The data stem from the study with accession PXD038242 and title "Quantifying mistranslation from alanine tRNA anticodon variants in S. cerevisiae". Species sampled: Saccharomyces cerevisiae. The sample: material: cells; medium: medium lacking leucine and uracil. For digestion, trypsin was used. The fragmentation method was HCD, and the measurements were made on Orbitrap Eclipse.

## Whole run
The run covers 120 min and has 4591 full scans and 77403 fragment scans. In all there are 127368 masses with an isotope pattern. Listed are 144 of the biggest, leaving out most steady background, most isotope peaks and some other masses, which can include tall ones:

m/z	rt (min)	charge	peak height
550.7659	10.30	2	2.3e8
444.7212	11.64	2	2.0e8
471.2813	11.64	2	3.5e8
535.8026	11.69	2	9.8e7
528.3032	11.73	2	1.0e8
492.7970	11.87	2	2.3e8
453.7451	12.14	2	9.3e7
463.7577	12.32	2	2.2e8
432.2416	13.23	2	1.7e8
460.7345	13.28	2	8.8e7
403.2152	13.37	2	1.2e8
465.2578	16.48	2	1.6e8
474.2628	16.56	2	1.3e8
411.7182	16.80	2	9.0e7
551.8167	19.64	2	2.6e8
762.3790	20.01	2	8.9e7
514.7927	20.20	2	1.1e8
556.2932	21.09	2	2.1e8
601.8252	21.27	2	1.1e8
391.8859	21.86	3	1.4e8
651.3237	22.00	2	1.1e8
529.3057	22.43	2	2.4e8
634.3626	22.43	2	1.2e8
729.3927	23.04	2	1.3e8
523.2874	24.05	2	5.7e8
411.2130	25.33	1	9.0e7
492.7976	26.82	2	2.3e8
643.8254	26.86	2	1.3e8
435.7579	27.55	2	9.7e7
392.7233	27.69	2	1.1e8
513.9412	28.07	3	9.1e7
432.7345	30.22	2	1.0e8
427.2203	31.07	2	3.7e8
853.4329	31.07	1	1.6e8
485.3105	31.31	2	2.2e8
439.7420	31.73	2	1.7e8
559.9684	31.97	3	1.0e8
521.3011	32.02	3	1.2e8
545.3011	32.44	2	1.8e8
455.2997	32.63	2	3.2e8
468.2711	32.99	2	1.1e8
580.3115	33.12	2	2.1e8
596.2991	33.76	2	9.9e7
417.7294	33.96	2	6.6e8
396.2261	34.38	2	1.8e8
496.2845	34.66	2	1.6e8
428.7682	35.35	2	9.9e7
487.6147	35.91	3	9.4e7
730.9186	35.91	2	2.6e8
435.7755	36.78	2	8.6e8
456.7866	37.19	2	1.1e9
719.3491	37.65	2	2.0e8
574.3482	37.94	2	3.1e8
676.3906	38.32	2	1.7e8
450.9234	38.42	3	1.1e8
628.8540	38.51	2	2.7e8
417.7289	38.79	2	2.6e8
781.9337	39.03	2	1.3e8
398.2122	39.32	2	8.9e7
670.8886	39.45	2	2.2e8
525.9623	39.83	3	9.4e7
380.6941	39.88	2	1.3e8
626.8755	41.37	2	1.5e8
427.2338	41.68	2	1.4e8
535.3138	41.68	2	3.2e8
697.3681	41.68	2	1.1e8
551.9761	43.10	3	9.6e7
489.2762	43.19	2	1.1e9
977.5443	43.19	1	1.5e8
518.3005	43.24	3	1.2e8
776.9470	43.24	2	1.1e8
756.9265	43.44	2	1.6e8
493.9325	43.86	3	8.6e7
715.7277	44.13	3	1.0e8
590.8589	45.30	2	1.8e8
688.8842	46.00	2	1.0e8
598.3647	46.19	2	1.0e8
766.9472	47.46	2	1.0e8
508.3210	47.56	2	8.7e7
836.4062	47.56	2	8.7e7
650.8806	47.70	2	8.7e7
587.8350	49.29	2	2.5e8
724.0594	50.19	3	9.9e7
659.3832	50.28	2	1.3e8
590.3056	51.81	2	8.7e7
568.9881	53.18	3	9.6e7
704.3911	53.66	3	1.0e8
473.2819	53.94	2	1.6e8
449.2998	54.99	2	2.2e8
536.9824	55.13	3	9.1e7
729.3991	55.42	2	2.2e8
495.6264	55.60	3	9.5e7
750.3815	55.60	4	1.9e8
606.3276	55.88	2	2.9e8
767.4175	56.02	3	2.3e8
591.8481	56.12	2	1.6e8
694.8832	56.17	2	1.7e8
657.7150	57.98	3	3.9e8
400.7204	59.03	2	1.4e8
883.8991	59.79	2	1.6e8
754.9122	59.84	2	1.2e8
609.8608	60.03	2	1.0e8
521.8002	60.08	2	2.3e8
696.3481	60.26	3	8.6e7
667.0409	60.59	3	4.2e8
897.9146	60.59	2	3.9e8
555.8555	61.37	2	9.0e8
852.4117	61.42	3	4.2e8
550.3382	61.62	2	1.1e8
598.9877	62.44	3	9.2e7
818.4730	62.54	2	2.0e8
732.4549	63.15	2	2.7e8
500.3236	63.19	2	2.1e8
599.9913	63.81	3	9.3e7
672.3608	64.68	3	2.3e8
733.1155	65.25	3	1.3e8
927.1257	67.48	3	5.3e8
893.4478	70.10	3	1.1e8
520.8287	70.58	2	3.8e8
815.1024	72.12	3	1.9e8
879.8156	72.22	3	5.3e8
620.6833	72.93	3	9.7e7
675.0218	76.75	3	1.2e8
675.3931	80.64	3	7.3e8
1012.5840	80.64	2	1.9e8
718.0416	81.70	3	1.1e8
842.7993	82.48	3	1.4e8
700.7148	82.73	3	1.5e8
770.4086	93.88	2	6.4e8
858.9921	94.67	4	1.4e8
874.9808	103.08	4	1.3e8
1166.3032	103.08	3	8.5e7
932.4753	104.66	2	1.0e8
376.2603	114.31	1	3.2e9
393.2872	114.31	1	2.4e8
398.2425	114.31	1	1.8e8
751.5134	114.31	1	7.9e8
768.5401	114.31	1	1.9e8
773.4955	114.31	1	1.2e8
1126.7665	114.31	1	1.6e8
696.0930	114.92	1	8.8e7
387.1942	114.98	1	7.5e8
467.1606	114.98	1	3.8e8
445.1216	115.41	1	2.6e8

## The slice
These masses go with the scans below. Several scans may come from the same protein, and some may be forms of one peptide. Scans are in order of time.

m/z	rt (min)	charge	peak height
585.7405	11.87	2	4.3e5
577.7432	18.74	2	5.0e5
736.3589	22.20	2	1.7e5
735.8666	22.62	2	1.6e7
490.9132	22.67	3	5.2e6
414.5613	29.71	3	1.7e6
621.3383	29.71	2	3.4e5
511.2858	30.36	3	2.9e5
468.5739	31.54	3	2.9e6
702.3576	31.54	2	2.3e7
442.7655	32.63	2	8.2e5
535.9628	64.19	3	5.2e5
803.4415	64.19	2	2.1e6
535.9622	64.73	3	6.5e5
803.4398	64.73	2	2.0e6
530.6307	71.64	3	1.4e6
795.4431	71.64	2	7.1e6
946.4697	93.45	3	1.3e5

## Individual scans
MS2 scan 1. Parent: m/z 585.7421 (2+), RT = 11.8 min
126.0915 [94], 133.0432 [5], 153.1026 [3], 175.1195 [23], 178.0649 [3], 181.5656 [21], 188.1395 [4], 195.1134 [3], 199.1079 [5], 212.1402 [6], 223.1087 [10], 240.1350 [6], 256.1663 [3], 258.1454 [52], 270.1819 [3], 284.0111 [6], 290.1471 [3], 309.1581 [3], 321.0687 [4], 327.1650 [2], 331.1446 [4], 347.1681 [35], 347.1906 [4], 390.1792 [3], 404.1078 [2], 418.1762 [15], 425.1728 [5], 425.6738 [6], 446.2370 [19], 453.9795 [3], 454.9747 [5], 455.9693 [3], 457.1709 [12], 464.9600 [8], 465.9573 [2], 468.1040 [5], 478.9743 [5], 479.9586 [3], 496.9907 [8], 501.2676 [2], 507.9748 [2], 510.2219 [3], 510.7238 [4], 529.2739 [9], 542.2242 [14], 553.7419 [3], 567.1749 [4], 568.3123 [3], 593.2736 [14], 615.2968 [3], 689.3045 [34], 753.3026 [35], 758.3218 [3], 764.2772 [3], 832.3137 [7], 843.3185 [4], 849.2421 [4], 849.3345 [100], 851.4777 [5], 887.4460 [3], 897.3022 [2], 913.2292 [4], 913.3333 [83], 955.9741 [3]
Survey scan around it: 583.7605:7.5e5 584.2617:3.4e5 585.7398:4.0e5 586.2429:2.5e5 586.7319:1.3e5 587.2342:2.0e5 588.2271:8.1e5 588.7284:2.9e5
Proposed sequence: SK(ac)C(cam)C(cam)M(ox)VGDR [0.99]
From: 4-nitrophenylphosphatase (PHO13, P19881)
Ion assignments: 849.3345 y(7)-64, 126.0915 imm K(ac)-17, 913.3333 y(7), 258.1454 b(2), 347.1681 y(3), 753.3026 y(6), 689.3045 y(6)-64, 175.1195 y(1), 446.2370 y(4), 418.1762 b(3), 593.2736 y(5), 542.2242 y(8)^2+, 457.1709 y(7)^2+, 529.2739 y(5)-64, 240.1350 b(2)-18, 425.6738 y(7)-64^2+ M+1, 425.1728 y(7)-64^2+, 133.0432 imm C(cam), 468.1040 internal C(cam)C(cam)M(ox), 321.0687 internal C(cam)C(cam), 331.1446 internal K(ac)C(cam), 567.1749 internal C(cam)C(cam)M(ox)V, 510.2219 y(8)-64^2+, 290.1471 y(2), 553.7419 parent-64^2+, 390.1792 a(3)

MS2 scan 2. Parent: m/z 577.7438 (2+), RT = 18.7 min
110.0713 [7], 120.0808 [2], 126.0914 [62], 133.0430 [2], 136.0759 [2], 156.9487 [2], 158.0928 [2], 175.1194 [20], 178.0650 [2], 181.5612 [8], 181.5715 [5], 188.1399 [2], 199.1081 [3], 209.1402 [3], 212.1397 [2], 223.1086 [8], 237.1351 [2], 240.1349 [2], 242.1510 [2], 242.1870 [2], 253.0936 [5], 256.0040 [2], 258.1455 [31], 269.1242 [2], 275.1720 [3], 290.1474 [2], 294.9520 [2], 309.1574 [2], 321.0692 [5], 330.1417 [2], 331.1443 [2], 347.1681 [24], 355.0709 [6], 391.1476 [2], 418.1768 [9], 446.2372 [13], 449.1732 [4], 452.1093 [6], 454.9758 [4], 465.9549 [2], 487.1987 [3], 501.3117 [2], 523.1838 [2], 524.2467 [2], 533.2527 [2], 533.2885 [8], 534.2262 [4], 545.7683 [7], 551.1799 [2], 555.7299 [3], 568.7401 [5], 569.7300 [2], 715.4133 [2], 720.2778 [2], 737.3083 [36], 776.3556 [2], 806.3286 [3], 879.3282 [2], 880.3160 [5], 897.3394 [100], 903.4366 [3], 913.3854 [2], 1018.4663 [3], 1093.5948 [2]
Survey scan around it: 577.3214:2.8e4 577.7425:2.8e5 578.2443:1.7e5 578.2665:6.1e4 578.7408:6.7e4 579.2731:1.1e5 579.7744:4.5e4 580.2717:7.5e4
Relative to scan 1, this peptide measures about 16.00 Da lighter. The peaks in common include scan 1's b(2), b(3), y(1), y(2), y(3) and y(4). Shifted by that mass, divided by the ion's charge: scan 1's y(6) to 737.3083, y(7) to 897.3394, y(7)^2+ to 449.1732, y(8)^2+ to 534.2262.
Proposed sequence: SK(ac)C(cam)C(cam)MVGDR [0.99]
From: 4-nitrophenylphosphatase (PHO13, P19881)
Ion assignments: 897.3394 y(7), 126.0914 imm K(ac)-17, 737.3083 y(6), 258.1455 b(2), 347.1681 y(3), 175.1194 y(1), 446.2372 y(4), 418.1768 b(3), 452.1093 internal C(cam)C(cam)M, 321.0692 internal C(cam)C(cam), 880.3160 y(7)-17, 568.7401 parent-18^2+, 449.1732 y(7)^2+, 534.2262 y(8)^2+, 133.0430 imm C(cam), 879.3282 y(7)-18, 240.1349 b(2)-18, 158.0928 y(1)-17, 331.1443 internal K(ac)C(cam), 290.1474 y(2), 330.1417 y(3)-17, 391.1476 internal C(cam)MV, 720.2778 y(6)-17, 551.1799 internal C(cam)C(cam)MV

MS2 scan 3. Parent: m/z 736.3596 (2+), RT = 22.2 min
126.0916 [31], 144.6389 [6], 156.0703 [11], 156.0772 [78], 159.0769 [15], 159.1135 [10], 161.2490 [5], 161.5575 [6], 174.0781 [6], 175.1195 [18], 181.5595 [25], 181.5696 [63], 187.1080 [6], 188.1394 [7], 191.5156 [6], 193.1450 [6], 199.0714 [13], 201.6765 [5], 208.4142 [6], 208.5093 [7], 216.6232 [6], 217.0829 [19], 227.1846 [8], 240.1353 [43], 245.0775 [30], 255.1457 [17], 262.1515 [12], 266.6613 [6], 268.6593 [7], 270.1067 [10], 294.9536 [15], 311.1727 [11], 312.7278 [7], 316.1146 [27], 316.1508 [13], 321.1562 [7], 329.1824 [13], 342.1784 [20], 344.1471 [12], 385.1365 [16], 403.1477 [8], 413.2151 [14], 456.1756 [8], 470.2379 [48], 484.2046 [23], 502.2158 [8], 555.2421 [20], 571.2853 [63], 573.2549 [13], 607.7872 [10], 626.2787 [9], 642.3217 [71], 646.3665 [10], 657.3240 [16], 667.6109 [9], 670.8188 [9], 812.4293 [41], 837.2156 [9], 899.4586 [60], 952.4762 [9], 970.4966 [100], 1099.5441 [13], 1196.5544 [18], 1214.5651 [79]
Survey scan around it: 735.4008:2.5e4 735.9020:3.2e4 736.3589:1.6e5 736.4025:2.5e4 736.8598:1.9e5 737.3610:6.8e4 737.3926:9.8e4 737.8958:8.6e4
Proposed sequence: ASVN(deam)EASK(ac)ATGASVH [0.90]
From: Protein YOP1 (YOP1, Q12402)
Ion assignments: 970.4966 y(10), 1214.5651 y(12), 156.0772 y(1), 642.3217 y(7), 571.2853 y(6), 899.4586 y(9), 470.2379 y(5), 240.1353 b(3)-18, 812.4293 y(8), 126.0916 imm K(ac)-17, 245.0775 internal N(deam)E, 316.1146 internal N(deam)EA, 484.2046 b(5)-18, 342.1784 y(3), 555.2421 b(6)-18, 217.0829 internal N(deam)E-28, 1196.5544 y(12)-18, 255.1457 y(2), 657.3240 y(13)^2+, 159.0769 b(2), 413.2151 y(4), 329.1824 internal ASK(ac), 1099.5441 y(11), 573.2549 b(6), 344.1471 internal VN(deam)E, 311.1727 internal ASK(ac)-18, 159.1135 internal SV-28, 607.7872 y(12)^2+, 403.1477 internal N(deam)EAS, 502.2158 b(5), 187.1080 internal SV

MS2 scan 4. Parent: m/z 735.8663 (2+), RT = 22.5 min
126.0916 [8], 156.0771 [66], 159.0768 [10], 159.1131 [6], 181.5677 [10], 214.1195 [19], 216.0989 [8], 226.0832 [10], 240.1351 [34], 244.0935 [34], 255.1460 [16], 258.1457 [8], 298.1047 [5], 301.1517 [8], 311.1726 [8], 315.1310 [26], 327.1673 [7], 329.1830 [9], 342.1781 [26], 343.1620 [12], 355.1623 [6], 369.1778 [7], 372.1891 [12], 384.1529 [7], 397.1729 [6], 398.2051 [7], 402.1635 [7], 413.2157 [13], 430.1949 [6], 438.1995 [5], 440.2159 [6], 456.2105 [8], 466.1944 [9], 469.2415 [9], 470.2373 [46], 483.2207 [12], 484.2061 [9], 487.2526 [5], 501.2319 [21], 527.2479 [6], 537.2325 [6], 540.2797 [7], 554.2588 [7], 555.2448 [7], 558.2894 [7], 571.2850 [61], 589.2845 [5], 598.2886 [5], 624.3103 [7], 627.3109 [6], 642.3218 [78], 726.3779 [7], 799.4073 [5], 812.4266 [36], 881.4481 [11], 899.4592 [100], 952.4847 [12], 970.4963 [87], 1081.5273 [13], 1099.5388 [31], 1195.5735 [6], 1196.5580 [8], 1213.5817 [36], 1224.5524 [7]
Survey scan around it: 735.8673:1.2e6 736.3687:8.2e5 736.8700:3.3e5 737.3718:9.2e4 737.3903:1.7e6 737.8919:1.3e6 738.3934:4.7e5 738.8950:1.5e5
Compared with scan 3, the neutral mass is about 0.99 Da lighter. Recurring here: scan 3's y(4), y(5), y(6), y(7), y(8), y(9), y(10) and y(11). Shifted by that mass: that scan's b(5) to 501.2319, y(12) to 1213.5817.
Proposed sequence: ASVNEASK(ac)ATGASVH [0.99]
From: Protein YOP1 (YOP1, Q12402)
Ion assignments: 899.4592 y(9), 970.4963 y(10), 642.3218 y(7), 156.0771 y(1), 571.2850 y(6), 470.2373 y(5), 1213.5817 y(12), 812.4266 y(8), 244.0935 internal NE, 240.1351 b(3)-18, 1099.5388 y(11), 342.1781 y(3), 315.1310 internal NEA, 501.2319 b(5), 214.1195 internal VN, 255.1460 y(2), 413.2157 y(4), 1081.5273 y(11)-18, 952.4847 y(10)-18, 372.1891 b(4), 343.1620 internal VNE, 483.2207 b(5)-18, 881.4481 y(9)-18, 159.0768 b(2), 226.0832 internal NE-18, 484.2061 b(5)-17, 329.1830 internal ASK(ac), 301.1517 internal SVN, 126.0916 imm K(ac)-17, 258.1457 b(3), 311.1726 internal ASK(ac)-18, 1196.5580 y(12)-17, 216.0989 internal GAS, 624.3103 y(7)-18, 398.2051 y(8)-17^2+, 555.2448 b(6)-17, 554.2588 b(6)-18, 402.1635 internal NEAS, 430.1949 internal SVNE, 355.1623 b(4)-17, 1195.5735 y(12)-18, 598.2886 y(12)-18^2+

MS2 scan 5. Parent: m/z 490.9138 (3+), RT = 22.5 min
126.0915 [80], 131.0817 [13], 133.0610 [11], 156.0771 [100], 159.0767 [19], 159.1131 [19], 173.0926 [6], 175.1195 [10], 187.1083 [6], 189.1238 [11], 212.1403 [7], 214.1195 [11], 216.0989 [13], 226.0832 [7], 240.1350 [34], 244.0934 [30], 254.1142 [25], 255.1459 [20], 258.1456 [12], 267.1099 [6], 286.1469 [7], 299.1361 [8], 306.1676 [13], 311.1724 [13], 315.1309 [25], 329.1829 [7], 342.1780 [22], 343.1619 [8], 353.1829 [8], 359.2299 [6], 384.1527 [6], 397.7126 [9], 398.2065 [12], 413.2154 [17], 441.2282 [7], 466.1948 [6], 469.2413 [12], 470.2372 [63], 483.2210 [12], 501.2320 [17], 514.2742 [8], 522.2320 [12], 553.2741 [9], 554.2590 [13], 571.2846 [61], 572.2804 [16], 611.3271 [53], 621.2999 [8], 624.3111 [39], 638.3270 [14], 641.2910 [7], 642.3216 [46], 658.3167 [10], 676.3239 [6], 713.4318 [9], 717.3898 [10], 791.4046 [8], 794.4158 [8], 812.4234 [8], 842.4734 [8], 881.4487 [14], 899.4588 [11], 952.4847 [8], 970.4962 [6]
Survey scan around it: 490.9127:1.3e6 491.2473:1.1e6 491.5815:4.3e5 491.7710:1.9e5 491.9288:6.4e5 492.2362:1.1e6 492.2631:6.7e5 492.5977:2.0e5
Same neutral mass as scan 4, in a different charge state and at about the same time. Recurring here: scan 4's y(3), y(4), y(5), y(6), y(7), y(8), y(9) and y(10).
Proposed sequence: ASVNEASK(ac)ATGASVH [0.99]
From: Protein YOP1 (YOP1, Q12402)
Ion assignments: 156.0771 y(1), 126.0915 imm K(ac)-17, 470.2372 y(5), 571.2846 y(6), 642.3216 y(7), 624.3111 y(7)-18, 240.1350 b(3)-18, 244.0934 internal NE, 315.1309 internal NEA, 342.1780 y(3), 255.1459 y(2), 159.1131 internal SV-28, 159.0767 b(2), 413.2154 y(4), 501.2320 b(5), 881.4487 y(9)-18, 216.0989 internal GAS, 311.1724 internal ASK(ac)-18, 554.2590 b(6)-18, 131.0817 a(2), 258.1456 b(3), 483.2210 b(5)-18, 398.2065 y(8)-17^2+, 214.1195 internal VN, 899.4588 y(9), 553.2741 y(6)-18, 397.7126 y(8)-18^2+, 952.4847 y(10)-18, 343.1619 internal VNE, 794.4158 y(8)-18, 812.4234 y(8), 226.0832 internal NE-18, 441.2282 y(9)-18^2+, 286.1469 y(6)^2+, 641.2910 b(7)-18, 329.1829 internal ASK(ac), 173.0926 internal AT, 187.1083 internal SV, 970.4962 y(10)

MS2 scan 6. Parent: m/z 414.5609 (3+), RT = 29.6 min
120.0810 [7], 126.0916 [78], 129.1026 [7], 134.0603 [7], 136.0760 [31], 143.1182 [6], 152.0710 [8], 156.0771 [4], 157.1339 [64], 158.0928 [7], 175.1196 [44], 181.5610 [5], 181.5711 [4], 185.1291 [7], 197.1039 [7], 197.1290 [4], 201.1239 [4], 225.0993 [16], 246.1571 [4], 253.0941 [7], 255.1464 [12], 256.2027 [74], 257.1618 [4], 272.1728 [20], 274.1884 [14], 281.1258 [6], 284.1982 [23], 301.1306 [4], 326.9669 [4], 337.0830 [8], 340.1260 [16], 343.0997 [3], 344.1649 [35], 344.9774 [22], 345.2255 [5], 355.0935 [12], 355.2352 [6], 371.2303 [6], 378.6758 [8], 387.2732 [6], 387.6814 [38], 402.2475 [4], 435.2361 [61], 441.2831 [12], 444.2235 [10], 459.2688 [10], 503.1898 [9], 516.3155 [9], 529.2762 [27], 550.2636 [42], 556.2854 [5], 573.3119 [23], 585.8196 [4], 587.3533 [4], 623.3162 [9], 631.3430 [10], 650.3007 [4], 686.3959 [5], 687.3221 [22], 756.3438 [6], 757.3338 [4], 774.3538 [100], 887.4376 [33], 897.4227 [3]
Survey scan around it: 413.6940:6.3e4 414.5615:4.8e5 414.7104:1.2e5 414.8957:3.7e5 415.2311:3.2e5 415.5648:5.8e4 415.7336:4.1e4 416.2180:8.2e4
Proposed sequence: ALK(ac)ISHDYPR [0.99]
From: 4-nitrophenylphosphatase (PHO13, P19881)
Ion assignments: 774.3538 y(6), 126.0916 imm K(ac)-17, 256.2027 internal LK(ac)-28, 157.1339 a(2), 435.2361 y(3), 175.1196 y(1), 550.2636 y(4), 387.6814 y(6)^2+, 344.1649 y(5)^2+, 887.4376 y(7), 136.0760 imm Y, 529.2762 y(8)^2+, 284.1982 internal LK(ac), 687.3221 y(5), 272.1728 y(2), 225.0993 internal SH, 340.1260 internal SHD, 255.1464 y(2)-17, 444.2235 y(7)^2+, 503.1898 internal SHDY, 378.6758 y(6)-18^2+, 197.1039 internal SH-28, 253.0941 internal HD, 158.0928 y(1)-17, 185.1291 b(2), 371.2303 internal K(ac)IS, 143.1182 imm K(ac), 756.3438 y(6)-18, 355.2352 b(3), 585.8196 y(9)^2+, 201.1239 internal IS, 757.3338 y(6)-17

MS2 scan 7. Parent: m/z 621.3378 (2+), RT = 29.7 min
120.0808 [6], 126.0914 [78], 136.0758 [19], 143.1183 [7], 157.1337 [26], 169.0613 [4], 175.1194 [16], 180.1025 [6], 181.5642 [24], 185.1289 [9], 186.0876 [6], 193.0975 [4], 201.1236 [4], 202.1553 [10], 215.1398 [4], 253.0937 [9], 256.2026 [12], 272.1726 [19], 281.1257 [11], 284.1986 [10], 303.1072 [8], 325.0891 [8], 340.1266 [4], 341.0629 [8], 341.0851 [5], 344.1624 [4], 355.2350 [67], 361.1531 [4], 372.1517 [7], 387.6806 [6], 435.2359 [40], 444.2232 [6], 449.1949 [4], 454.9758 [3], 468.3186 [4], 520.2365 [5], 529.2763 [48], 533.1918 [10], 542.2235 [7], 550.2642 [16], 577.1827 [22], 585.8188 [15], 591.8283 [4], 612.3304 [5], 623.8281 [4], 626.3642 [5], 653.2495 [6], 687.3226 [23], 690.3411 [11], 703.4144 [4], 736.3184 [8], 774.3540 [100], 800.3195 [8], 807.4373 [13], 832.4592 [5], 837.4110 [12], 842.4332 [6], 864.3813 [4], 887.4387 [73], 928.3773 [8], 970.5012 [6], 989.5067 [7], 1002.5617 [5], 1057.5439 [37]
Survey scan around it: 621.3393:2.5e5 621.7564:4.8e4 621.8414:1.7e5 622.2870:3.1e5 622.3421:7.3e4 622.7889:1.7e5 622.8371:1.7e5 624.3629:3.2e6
Same neutral mass as scan 6, in a different charge state and at about the same time. Shared peaks include that scan's y(5), y(5)^2+, y(6), y(6)^2+, y(7), y(7)^2+, y(8)^2+ and y(9)^2+.
Proposed sequence: ALK(ac)ISHDYPR [0.99]
From: 4-nitrophenylphosphatase (PHO13, P19881)
Ion assignments: 774.3540 y(6), 126.0914 imm K(ac)-17, 887.4387 y(7), 355.2350 b(3), 529.2763 y(8)^2+, 435.2359 y(3), 1057.5439 y(8), 157.1337 a(2), 687.3226 y(5), 136.0758 imm Y, 272.1726 y(2), 175.1194 y(1), 550.2642 y(4), 585.8188 y(9)^2+, 807.4373 b(7), 256.2026 internal LK(ac)-28, 284.1986 internal LK(ac), 253.0937 internal HD, 185.1289 b(2), 143.1183 imm K(ac), 387.6806 y(6)^2+, 970.5012 b(8), 444.2232 y(7)^2+, 612.3304 parent-18^2+, 201.1236 internal IS, 468.3186 b(4), 340.1266 internal SHD, 344.1624 y(5)^2+

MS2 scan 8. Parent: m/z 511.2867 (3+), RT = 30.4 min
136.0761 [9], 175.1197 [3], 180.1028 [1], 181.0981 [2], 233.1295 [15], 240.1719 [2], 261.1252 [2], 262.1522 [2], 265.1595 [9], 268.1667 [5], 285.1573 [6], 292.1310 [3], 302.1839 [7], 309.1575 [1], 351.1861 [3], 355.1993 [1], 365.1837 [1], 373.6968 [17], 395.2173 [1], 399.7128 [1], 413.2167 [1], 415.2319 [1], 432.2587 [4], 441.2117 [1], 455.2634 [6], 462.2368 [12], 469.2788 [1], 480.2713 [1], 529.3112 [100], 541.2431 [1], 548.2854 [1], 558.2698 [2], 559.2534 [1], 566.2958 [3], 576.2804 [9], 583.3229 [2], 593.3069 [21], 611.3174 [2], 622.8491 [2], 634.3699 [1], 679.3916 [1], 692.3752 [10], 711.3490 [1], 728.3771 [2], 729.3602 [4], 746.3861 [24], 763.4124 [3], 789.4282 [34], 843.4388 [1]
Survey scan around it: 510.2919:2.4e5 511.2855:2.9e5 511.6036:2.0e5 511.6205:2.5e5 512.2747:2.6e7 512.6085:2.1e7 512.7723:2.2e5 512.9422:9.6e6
Proposed sequence: unassigned

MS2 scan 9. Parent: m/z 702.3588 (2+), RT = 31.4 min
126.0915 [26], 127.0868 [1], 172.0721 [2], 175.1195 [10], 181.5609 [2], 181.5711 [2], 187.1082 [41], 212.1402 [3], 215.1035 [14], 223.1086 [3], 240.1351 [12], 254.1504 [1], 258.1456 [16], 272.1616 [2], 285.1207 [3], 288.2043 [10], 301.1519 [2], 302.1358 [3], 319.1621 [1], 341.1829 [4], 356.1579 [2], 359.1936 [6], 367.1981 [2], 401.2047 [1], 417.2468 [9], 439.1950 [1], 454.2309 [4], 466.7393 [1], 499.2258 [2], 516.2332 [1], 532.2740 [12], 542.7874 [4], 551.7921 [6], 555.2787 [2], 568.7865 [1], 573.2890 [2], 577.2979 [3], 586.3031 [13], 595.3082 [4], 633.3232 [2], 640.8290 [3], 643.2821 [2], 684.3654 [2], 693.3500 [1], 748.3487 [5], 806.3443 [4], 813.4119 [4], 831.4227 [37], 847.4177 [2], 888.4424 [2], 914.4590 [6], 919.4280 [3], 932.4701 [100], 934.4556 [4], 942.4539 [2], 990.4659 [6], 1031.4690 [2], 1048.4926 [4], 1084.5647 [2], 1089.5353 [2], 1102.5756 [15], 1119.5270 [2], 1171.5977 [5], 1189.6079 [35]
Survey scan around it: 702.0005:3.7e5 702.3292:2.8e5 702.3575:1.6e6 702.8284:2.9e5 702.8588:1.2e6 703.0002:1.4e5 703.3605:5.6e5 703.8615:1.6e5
Proposed sequence: DVSK(ac)TEK(ac)DEIR [0.90]
From: Protein YOP1 (YOP1, Q12402)
Ion assignments: 932.4701 y(7), 187.1082 a(2), 831.4227 y(6), 1189.6079 y(9), 126.0915 imm K(ac)-17, 258.1456 internal SK(ac), 1102.5756 y(8), 215.1035 b(2), 586.3031 y(9)-18^2+, 532.2740 y(4), 240.1351 internal SK(ac)-18, 288.2043 y(2), 175.1195 y(1), 417.2468 y(3), 551.7921 y(8)^2+, 914.4590 y(7)-18, 359.1936 internal SK(ac)T, 1171.5977 y(9)-18, 595.3082 y(9)^2+, 341.1829 internal SK(ac)T-18, 454.2309 b(4)-18, 813.4119 y(6)-18, 542.7874 y(8)-18^2+, 302.1358 b(3), 272.1616 internal K(ac)T, 1084.5647 y(8)-18, 684.3654 y(5)-18, 573.2890 b(5), 555.2787 b(5)-18, 401.2047 internal K(ac)TE, 254.1504 internal K(ac)T-18, 516.2332 internal TEK(ac)D, 466.7393 y(7)^2+, 693.3500 parent-18^2+

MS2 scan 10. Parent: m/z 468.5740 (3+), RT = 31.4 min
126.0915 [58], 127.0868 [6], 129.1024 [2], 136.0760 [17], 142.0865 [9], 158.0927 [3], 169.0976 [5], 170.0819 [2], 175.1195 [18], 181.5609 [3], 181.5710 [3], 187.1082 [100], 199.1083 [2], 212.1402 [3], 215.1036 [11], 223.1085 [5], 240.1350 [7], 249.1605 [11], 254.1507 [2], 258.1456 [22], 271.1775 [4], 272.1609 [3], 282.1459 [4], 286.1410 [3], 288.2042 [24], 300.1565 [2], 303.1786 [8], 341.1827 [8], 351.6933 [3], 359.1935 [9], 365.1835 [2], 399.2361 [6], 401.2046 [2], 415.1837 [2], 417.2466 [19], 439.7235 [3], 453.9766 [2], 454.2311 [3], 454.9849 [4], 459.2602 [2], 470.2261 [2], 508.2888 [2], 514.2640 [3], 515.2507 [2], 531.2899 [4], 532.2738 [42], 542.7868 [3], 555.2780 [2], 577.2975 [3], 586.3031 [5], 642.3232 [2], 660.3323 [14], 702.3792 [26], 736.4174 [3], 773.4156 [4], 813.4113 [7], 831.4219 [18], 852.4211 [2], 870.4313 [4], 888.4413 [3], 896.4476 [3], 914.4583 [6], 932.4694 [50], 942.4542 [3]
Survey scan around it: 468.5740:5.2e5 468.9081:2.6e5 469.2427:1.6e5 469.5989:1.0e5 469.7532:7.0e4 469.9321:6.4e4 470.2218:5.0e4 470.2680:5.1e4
Same neutral mass as scan 9, in a different charge state and at about the same time. The peaks in common include that scan's b(2), y(1), y(2), y(3), y(4), y(6) and y(7).
Proposed sequence: DVSK(ac)TEK(ac)DEIR [0.90]
From: Protein YOP1 (YOP1, Q12402)
Ion assignments: 187.1082 a(2), 126.0915 imm K(ac)-17, 932.4694 y(7), 532.2738 y(4), 702.3792 y(5), 288.2042 y(2), 258.1456 internal SK(ac), 417.2466 y(3), 175.1195 y(1), 831.4219 y(6), 215.1036 b(2), 359.1935 internal SK(ac)T, 341.1827 internal SK(ac)T-18, 813.4113 y(6)-18, 240.1350 internal SK(ac)-18, 914.4583 y(7)-18, 399.2361 y(3)-18, 586.3031 y(9)-18^2+, 282.1459 internal EK(ac)-18, 271.1775 y(2)-17, 514.2640 y(4)-18, 351.6933 y(5)^2+, 272.1609 internal K(ac)T, 454.2311 b(4)-18, 286.1410 internal K(ac)D, 158.0927 y(1)-17, 542.7868 y(8)-18^2+, 415.1837 internal EK(ac)D, 401.2046 internal K(ac)TE, 254.1507 internal K(ac)T-18, 555.2780 b(5)-18, 300.1565 internal EK(ac), 515.2507 y(4)-17

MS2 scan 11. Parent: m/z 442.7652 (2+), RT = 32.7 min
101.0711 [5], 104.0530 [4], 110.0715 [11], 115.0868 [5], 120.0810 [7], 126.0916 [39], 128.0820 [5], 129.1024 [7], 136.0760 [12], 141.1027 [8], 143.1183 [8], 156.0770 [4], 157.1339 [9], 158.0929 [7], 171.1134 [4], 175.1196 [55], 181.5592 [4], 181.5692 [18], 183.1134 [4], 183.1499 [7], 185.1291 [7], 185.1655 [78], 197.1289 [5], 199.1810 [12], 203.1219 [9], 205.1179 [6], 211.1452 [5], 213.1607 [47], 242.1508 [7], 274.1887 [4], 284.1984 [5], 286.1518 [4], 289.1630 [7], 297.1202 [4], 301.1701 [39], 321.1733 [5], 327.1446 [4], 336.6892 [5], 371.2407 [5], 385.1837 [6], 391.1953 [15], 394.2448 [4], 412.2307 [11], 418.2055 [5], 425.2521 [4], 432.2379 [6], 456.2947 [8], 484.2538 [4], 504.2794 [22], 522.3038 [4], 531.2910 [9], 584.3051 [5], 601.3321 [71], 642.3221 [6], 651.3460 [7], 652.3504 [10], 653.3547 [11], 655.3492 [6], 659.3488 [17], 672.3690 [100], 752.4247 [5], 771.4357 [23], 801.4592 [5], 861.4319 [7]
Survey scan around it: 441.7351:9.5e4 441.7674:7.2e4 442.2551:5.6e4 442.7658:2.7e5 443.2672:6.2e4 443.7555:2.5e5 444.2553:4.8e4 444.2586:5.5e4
Proposed sequence: IVAPLTDR [0.99]
From: Protein YOP1 (YOP1, Q12402)
Ion assignments: 672.3690 y(6), 185.1655 a(2), 601.3321 y(5), 175.1196 y(1), 213.1607 b(2), 301.1701 y(5)^2+, 771.4357 y(7), 504.2794 y(4), 391.1953 y(3), 143.1183 internal VA-28, 183.1499 internal PL-28, 158.0929 y(1)-17, 655.3492 y(6)-17, 284.1984 b(3), 584.3051 y(5)-17, 211.1452 internal PL, 336.6892 y(6)^2+, 171.1134 internal VA

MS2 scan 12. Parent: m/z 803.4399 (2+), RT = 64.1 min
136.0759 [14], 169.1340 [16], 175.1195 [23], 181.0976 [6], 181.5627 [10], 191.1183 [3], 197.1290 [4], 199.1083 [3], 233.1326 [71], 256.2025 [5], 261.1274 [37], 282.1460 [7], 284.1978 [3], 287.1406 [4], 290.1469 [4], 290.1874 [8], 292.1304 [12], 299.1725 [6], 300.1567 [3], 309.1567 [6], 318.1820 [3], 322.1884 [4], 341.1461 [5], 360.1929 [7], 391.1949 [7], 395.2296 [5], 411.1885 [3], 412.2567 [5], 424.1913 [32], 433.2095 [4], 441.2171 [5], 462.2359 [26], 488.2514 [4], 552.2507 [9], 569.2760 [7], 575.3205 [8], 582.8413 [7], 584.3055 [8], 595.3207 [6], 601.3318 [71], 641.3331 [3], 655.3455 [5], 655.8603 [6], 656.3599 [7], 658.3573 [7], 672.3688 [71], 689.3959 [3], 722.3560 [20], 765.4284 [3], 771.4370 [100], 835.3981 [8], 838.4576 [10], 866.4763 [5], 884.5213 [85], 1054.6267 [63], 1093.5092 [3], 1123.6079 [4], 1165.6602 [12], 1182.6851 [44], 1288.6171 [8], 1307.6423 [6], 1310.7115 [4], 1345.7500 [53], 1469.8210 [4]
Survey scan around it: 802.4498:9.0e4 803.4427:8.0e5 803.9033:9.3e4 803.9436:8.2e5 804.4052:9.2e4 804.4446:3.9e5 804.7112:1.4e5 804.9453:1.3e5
Compared with scan 11, the neutral mass is about 721.35 Da heavier. Recurring here: that scan's y(1), y(3), y(5), y(6) and y(7).
Proposed sequence: M(ox)IYQK(ac)IVAPLTDR [0.99]
From: Protein YOP1 (YOP1, Q12402)
Ion assignments: 771.4370 y(7), 884.5213 y(8), 672.3688 y(6), 601.3318 y(5), 233.1326 a(2), 1054.6267 y(9), 1345.7500 y(11), 1182.6851 y(10), 261.1274 b(2), 424.1913 b(3), 462.2359 internal YQK(ac), 175.1195 y(1), 722.3560 b(5), 136.0759 imm Y, 292.1304 internal YQ, 1165.6602 y(10)-17, 552.2507 b(4), 575.3205 internal IYQK(ac), 584.3055 y(5)-17, 658.3573 b(5)-64, 582.8413 y(10)-18^2+, 391.1949 y(3), 360.1929 b(3)-64, 299.1725 internal QK(ac), 256.2025 internal K(ac)I-28, 412.2567 internal QK(ac)I, 655.3455 y(6)-17, 488.2514 b(4)-64, 197.1290 b(2)-64, 290.1469 y(2), 284.1978 internal K(ac)I

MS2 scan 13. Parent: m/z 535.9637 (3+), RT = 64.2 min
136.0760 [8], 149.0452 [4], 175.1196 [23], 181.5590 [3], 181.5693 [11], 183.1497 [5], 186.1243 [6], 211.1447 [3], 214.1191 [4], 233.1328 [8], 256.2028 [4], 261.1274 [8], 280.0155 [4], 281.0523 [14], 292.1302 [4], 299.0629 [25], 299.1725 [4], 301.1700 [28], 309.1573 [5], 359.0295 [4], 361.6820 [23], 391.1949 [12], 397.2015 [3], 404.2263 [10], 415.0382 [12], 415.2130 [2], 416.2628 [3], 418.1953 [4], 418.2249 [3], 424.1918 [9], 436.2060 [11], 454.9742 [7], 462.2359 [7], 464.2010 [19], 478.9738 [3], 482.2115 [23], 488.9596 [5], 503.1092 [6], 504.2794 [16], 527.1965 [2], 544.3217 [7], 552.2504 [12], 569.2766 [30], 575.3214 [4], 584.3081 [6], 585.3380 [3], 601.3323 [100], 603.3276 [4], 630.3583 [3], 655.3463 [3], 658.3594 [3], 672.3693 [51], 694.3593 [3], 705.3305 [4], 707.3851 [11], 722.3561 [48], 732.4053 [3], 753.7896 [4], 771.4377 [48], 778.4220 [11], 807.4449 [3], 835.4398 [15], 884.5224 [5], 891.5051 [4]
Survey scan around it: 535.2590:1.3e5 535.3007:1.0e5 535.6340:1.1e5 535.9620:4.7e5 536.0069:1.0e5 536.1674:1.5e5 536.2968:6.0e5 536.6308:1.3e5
Same neutral mass as scan 12, at another charge and at about the same time. Shared peaks include scan 12's b(4), b(5), y(1), y(3), y(5), y(6), y(7) and y(8).
Proposed sequence: M(ox)IYQK(ac)IVAPLTDR [0.99]
From: Protein YOP1 (YOP1, Q12402)
Ion assignments: 601.3323 y(5), 672.3693 y(6), 771.4377 y(7), 722.3561 b(5), 301.1700 y(5)^2+, 175.1196 y(1), 361.6820 b(5)^2+, 504.2794 y(4), 835.4398 b(6), 552.2504 b(4), 391.1949 y(3), 707.3851 b(12)-18^2+, 424.1918 b(3), 261.1274 b(2), 136.0760 imm Y, 233.1328 a(2), 462.2359 internal YQK(ac), 584.3081 y(5)-17, 884.5224 y(8), 183.1497 internal PL-28, 292.1302 internal YQ, 705.3305 b(5)-17, 575.3214 internal IYQK(ac), 299.1725 internal QK(ac), 807.4449 a(6), 211.1447 internal PL, 658.3594 b(5)-64, 418.2249 b(6)^2+, 694.3593 a(5), 655.3463 y(6)-17

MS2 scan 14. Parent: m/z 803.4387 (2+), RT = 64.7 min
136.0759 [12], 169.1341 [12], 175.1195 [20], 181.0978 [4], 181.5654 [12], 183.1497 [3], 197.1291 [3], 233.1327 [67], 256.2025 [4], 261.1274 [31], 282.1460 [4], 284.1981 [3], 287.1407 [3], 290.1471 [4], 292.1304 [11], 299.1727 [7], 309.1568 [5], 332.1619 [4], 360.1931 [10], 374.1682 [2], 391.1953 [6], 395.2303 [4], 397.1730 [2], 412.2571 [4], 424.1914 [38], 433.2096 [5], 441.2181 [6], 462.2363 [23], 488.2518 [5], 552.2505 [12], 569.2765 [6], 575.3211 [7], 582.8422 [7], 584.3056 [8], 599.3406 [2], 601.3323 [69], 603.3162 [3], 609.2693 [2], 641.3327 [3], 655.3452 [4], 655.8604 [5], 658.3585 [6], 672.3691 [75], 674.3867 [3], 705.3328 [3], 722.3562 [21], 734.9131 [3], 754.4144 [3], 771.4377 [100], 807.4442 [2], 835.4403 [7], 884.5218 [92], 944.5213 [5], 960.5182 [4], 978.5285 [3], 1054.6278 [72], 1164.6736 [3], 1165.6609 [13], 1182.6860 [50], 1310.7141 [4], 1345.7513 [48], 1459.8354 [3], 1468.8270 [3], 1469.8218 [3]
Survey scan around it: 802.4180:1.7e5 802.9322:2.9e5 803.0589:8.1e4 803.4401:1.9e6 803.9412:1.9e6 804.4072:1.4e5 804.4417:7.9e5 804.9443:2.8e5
Same precursor as scan 12. Shared peaks include scan 12's y(3), y(5), y(6), y(7), y(8), y(9), y(10) and y(11).
Proposed sequence: M(ox)IYQK(ac)IVAPLTDR [0.99]
From: Protein YOP1 (YOP1, Q12402)
Ion assignments: 771.4377 y(7), 884.5218 y(8), 672.3691 y(6), 1054.6278 y(9), 601.3323 y(5), 233.1327 a(2), 1182.6860 y(10), 1345.7513 y(11), 424.1914 b(3), 261.1274 b(2), 462.2363 internal YQK(ac), 722.3562 b(5), 175.1195 y(1), 1165.6609 y(10)-17, 552.2505 b(4), 136.0759 imm Y, 292.1304 internal YQ, 360.1931 b(3)-64, 584.3056 y(5)-17, 299.1727 internal QK(ac), 575.3211 internal IYQK(ac), 835.4403 b(6), 582.8422 y(10)-18^2+, 658.3585 b(5)-64, 391.1953 y(3), 488.2518 b(4)-64, 256.2025 internal K(ac)I-28, 290.1471 y(2), 412.2571 internal QK(ac)I, 655.3452 y(6)-17, 284.1981 internal K(ac)I, 197.1291 b(2)-64, 754.4144 y(7)-17, 705.3328 b(5)-17, 1164.6736 y(10)-18, 374.1682 y(3)-17, 599.3406 b(10)-18^2+, 807.4442 a(6)

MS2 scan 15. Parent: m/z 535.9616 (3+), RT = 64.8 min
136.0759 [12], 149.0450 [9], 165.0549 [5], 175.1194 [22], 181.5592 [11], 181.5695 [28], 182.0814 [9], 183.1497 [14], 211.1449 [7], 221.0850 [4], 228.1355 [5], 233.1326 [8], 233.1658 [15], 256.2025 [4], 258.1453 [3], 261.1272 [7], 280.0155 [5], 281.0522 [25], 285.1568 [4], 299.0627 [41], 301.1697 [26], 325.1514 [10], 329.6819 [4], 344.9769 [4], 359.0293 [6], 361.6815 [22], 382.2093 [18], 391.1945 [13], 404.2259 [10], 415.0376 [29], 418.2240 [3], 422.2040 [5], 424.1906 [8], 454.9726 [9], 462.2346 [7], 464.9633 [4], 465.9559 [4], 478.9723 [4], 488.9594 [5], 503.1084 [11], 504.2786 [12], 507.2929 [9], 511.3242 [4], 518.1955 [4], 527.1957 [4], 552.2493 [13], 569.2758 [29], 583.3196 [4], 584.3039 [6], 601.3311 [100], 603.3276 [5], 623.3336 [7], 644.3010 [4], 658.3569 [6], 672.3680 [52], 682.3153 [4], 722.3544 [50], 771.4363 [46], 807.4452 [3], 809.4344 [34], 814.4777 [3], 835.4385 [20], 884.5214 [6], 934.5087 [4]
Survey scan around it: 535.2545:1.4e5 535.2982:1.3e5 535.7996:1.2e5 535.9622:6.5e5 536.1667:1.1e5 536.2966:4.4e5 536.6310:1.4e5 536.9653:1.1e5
Same neutral mass as scan 14, in a different charge state and at about the same time. Shared peaks include scan 14's b(5), b(6), y(1), y(3), y(5), y(6), y(7) and y(8).
Proposed sequence: M(ox)IYQK(ac)IVAPLTDR [0.99]
From: Protein YOP1 (YOP1, Q12402)
Ion assignments: 601.3311 y(5), 672.3680 y(6), 722.3544 b(5), 771.4363 y(7), 301.1697 y(5)^2+, 175.1194 y(1), 361.6815 b(5)^2+, 835.4385 b(6), 183.1497 internal PL-28, 552.2493 b(4), 391.1945 y(3), 504.2786 y(4), 136.0759 imm Y, 233.1326 a(2), 424.1906 b(3), 462.2346 internal YQK(ac), 211.1449 internal PL, 261.1272 b(2), 584.3039 y(5)-17, 658.3569 b(5)-64, 884.5214 y(8), 511.3242 internal QK(ac)IV, 583.3196 y(5)-18, 934.5087 b(7), 418.2240 b(6)^2+, 807.4452 a(6)

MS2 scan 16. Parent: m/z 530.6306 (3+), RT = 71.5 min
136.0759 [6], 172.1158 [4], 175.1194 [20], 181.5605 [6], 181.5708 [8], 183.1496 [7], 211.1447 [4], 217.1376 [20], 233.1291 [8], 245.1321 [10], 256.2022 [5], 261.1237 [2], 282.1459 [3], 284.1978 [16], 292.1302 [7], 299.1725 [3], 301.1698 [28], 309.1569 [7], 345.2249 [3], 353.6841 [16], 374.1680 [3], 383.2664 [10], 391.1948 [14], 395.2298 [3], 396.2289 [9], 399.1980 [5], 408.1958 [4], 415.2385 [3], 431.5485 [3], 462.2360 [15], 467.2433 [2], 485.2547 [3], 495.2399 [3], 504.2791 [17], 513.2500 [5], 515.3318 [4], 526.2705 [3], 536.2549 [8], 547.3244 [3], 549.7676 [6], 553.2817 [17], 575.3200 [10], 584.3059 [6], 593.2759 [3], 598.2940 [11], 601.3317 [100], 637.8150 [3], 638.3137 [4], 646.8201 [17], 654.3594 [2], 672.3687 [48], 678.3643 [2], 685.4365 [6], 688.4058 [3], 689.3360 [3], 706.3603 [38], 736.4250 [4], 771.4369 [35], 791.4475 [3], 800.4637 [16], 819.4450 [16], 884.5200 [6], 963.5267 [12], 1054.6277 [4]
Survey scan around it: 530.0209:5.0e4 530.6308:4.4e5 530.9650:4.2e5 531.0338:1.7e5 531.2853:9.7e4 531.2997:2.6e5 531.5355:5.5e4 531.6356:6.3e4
Against scan 14, the neutral mass is about 15.99 Da lighter. Recurring here: scan 14's y(1), y(3), y(5), y(6), y(7), y(8) and y(9). Moved by the same mass: scan 14's b(2) to 245.1321, b(3) to 408.1958, b(4) to 536.2549, b(5) to 706.3603, b(6) to 819.4450.
Proposed sequence: MIYQK(ac)IVAPLTDR [0.99]
From: Protein YOP1 (YOP1, Q12402)
Ion assignments: 601.3317 y(5), 672.3687 y(6), 706.3603 b(5), 771.4369 y(7), 301.1698 y(5)^2+, 175.1194 y(1), 217.1376 a(2), 504.2791 y(4), 819.4450 b(6), 353.6841 b(5)^2+, 284.1978 internal K(ac)I, 462.2360 internal YQK(ac), 391.1948 y(3), 575.3200 internal IYQK(ac), 383.2664 internal K(ac)IV, 245.1321 b(2), 536.2549 b(4), 183.1496 internal PL-28, 292.1302 internal YQ, 136.0759 imm Y, 884.5200 y(8), 584.3059 y(5)-17, 256.2022 internal K(ac)I-28, 408.1958 b(3), 211.1447 internal PL, 1054.6277 y(9), 791.4475 a(6), 299.1725 internal QK(ac), 374.1680 y(3)-17, 689.3360 b(5)-17, 654.3594 y(6)-18, 678.3643 a(5)

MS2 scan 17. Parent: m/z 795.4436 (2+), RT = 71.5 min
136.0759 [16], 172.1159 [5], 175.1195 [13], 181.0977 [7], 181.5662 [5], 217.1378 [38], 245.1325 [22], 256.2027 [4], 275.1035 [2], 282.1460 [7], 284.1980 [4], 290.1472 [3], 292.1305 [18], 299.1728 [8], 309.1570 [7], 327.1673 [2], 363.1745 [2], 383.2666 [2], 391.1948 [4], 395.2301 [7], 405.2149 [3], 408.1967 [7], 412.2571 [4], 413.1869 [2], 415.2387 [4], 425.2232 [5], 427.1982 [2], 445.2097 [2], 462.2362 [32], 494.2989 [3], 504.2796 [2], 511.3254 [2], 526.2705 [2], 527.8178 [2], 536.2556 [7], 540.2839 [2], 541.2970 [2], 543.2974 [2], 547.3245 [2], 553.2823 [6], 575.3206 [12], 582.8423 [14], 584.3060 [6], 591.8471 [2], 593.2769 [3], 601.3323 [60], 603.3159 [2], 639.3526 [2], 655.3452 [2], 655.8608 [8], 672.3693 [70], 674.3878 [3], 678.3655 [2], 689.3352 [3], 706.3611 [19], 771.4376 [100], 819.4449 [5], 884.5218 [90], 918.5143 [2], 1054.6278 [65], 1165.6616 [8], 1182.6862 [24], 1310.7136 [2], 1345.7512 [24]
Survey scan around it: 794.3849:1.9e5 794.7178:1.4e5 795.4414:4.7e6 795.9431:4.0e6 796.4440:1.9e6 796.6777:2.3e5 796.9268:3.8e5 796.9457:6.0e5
Same neutral mass as scan 16, at another charge and at about the same time. The peaks in common include scan 16's y(1), y(3), y(4), y(5), y(6), y(7), y(8) and y(9).
Proposed sequence: MIYQK(ac)IVAPLTDR [0.99]
From: Protein YOP1 (YOP1, Q12402)
Ion assignments: 771.4376 y(7), 884.5218 y(8), 672.3693 y(6), 1054.6278 y(9), 601.3323 y(5), 217.1378 a(2), 462.2362 internal YQK(ac), 1345.7512 y(11), 1182.6862 y(10), 245.1325 b(2), 706.3611 b(5), 292.1305 internal YQ, 136.0759 imm Y, 582.8423 y(10)-18^2+, 175.1195 y(1), 575.3206 internal IYQK(ac), 299.1728 internal QK(ac), 1165.6616 y(10)-17, 408.1967 b(3), 536.2556 b(4), 584.3060 y(5)-17, 819.4449 b(6), 412.2571 internal QK(ac)I, 256.2027 internal K(ac)I-28, 391.1948 y(3), 284.1980 internal K(ac)I, 689.3352 b(5)-17, 405.2149 internal IYQ, 290.1472 y(2), 383.2666 internal K(ac)IV, 591.8471 y(10)^2+, 655.3452 y(6)-17, 504.2796 y(4), 678.3655 a(5), 511.3254 internal QK(ac)IV, 918.5143 b(7), 527.8178 y(9)^2+

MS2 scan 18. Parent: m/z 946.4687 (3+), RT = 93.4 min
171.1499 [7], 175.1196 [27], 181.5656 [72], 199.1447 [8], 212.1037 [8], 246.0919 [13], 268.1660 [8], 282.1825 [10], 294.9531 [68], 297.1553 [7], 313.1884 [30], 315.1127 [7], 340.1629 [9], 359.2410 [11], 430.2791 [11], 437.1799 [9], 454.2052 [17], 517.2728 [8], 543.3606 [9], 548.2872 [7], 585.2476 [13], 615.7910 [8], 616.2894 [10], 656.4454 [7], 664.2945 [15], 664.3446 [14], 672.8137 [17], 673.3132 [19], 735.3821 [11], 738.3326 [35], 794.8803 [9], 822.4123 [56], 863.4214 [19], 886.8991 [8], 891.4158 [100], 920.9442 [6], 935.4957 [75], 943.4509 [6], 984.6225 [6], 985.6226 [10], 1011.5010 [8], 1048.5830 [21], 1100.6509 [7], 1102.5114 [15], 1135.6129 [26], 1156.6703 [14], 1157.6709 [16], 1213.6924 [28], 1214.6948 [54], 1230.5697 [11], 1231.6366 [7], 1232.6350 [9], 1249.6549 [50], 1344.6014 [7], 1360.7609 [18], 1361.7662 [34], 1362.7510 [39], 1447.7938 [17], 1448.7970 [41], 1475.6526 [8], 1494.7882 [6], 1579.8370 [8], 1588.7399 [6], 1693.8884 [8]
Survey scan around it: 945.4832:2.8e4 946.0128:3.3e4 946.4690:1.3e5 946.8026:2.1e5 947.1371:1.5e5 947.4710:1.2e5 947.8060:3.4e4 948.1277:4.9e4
Proposed sequence: RPSYC(cam)GK(ac)PNQNMLNSIISAFNLDR [0.99]
From: 4-nitrophenylphosphatase (PHO13, P19881)
Ion assignments: 891.4158 b(7), 935.4957 y(8), 822.4123 y(7), 1249.6549 y(11), 1362.7510 y(12), 738.3326 b(12)^2+, 175.1196 y(1), 1135.6129 y(10), 1048.5830 y(9), 673.3132 b(11)^2+ M+1, 863.4214 a(7), 672.8137 b(11)^2+, 454.2052 internal PNQN, 664.2945 b(5), 1102.5114 b(9), 664.3446 y(5), 585.2476 internal PNQNM, 246.0919 internal NM, 735.3821 y(6), 1230.5697 b(10), 616.2894 b(10)^2+ M+1, 340.1629 internal PNQ, 794.8803 b(13)^2+, 1232.6350 y(11)-17, 212.1037 internal PN, 1475.6526 b(12), 886.8991 b(15)-17^2+, 517.2728 y(4), 268.1660 internal K(ac)P, 615.7910 b(10)^2+, 1344.6014 b(11), 1231.6366 y(11)-18, 943.4509 b(16)-17^2+, 1588.7399 b(13)

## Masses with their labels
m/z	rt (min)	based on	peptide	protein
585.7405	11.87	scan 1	SK(ac)C(cam)C(cam)M(ox)VGDR	PHO13
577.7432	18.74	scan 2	SK(ac)C(cam)C(cam)MVGDR	PHO13
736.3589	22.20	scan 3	ASVN(deam)EASK(ac)ATGASVH	YOP1
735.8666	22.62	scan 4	ASVNEASK(ac)ATGASVH	YOP1
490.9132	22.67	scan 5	ASVNEASK(ac)ATGASVH	YOP1
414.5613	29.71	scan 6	ALK(ac)ISHDYPR	PHO13
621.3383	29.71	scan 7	ALK(ac)ISHDYPR	PHO13
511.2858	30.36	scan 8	unassigned	-
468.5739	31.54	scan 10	DVSK(ac)TEK(ac)DEIR	YOP1
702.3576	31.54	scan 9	DVSK(ac)TEK(ac)DEIR	YOP1
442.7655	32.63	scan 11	IVAPLTDR	YOP1
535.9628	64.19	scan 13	M(ox)IYQK(ac)IVAPLTDR	YOP1
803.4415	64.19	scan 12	M(ox)IYQK(ac)IVAPLTDR	YOP1
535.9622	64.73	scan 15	M(ox)IYQK(ac)IVAPLTDR	YOP1
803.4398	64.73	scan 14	M(ox)IYQK(ac)IVAPLTDR	YOP1
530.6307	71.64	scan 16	MIYQK(ac)IVAPLTDR	YOP1
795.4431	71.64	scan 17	MIYQK(ac)IVAPLTDR	YOP1
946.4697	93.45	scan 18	RPSYC(cam)GK(ac)PNQNMLNSIISAFNLDR	PHO13

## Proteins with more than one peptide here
- Scans 1, 2, 6, 7 and 18: 3 peptides of 4-nitrophenylphosphatase (PHO13, P19881). These scans cover residues 223-255 and 284-293 of its 312 residues.
- Scans 3, 4, 5, 9, 10, 11, 12, 13, 14, 15, 16 and 17: 4 peptides of Protein YOP1 (YOP1, Q12402). These scans cover residues 138-150 and 155-180 of its 180 residues.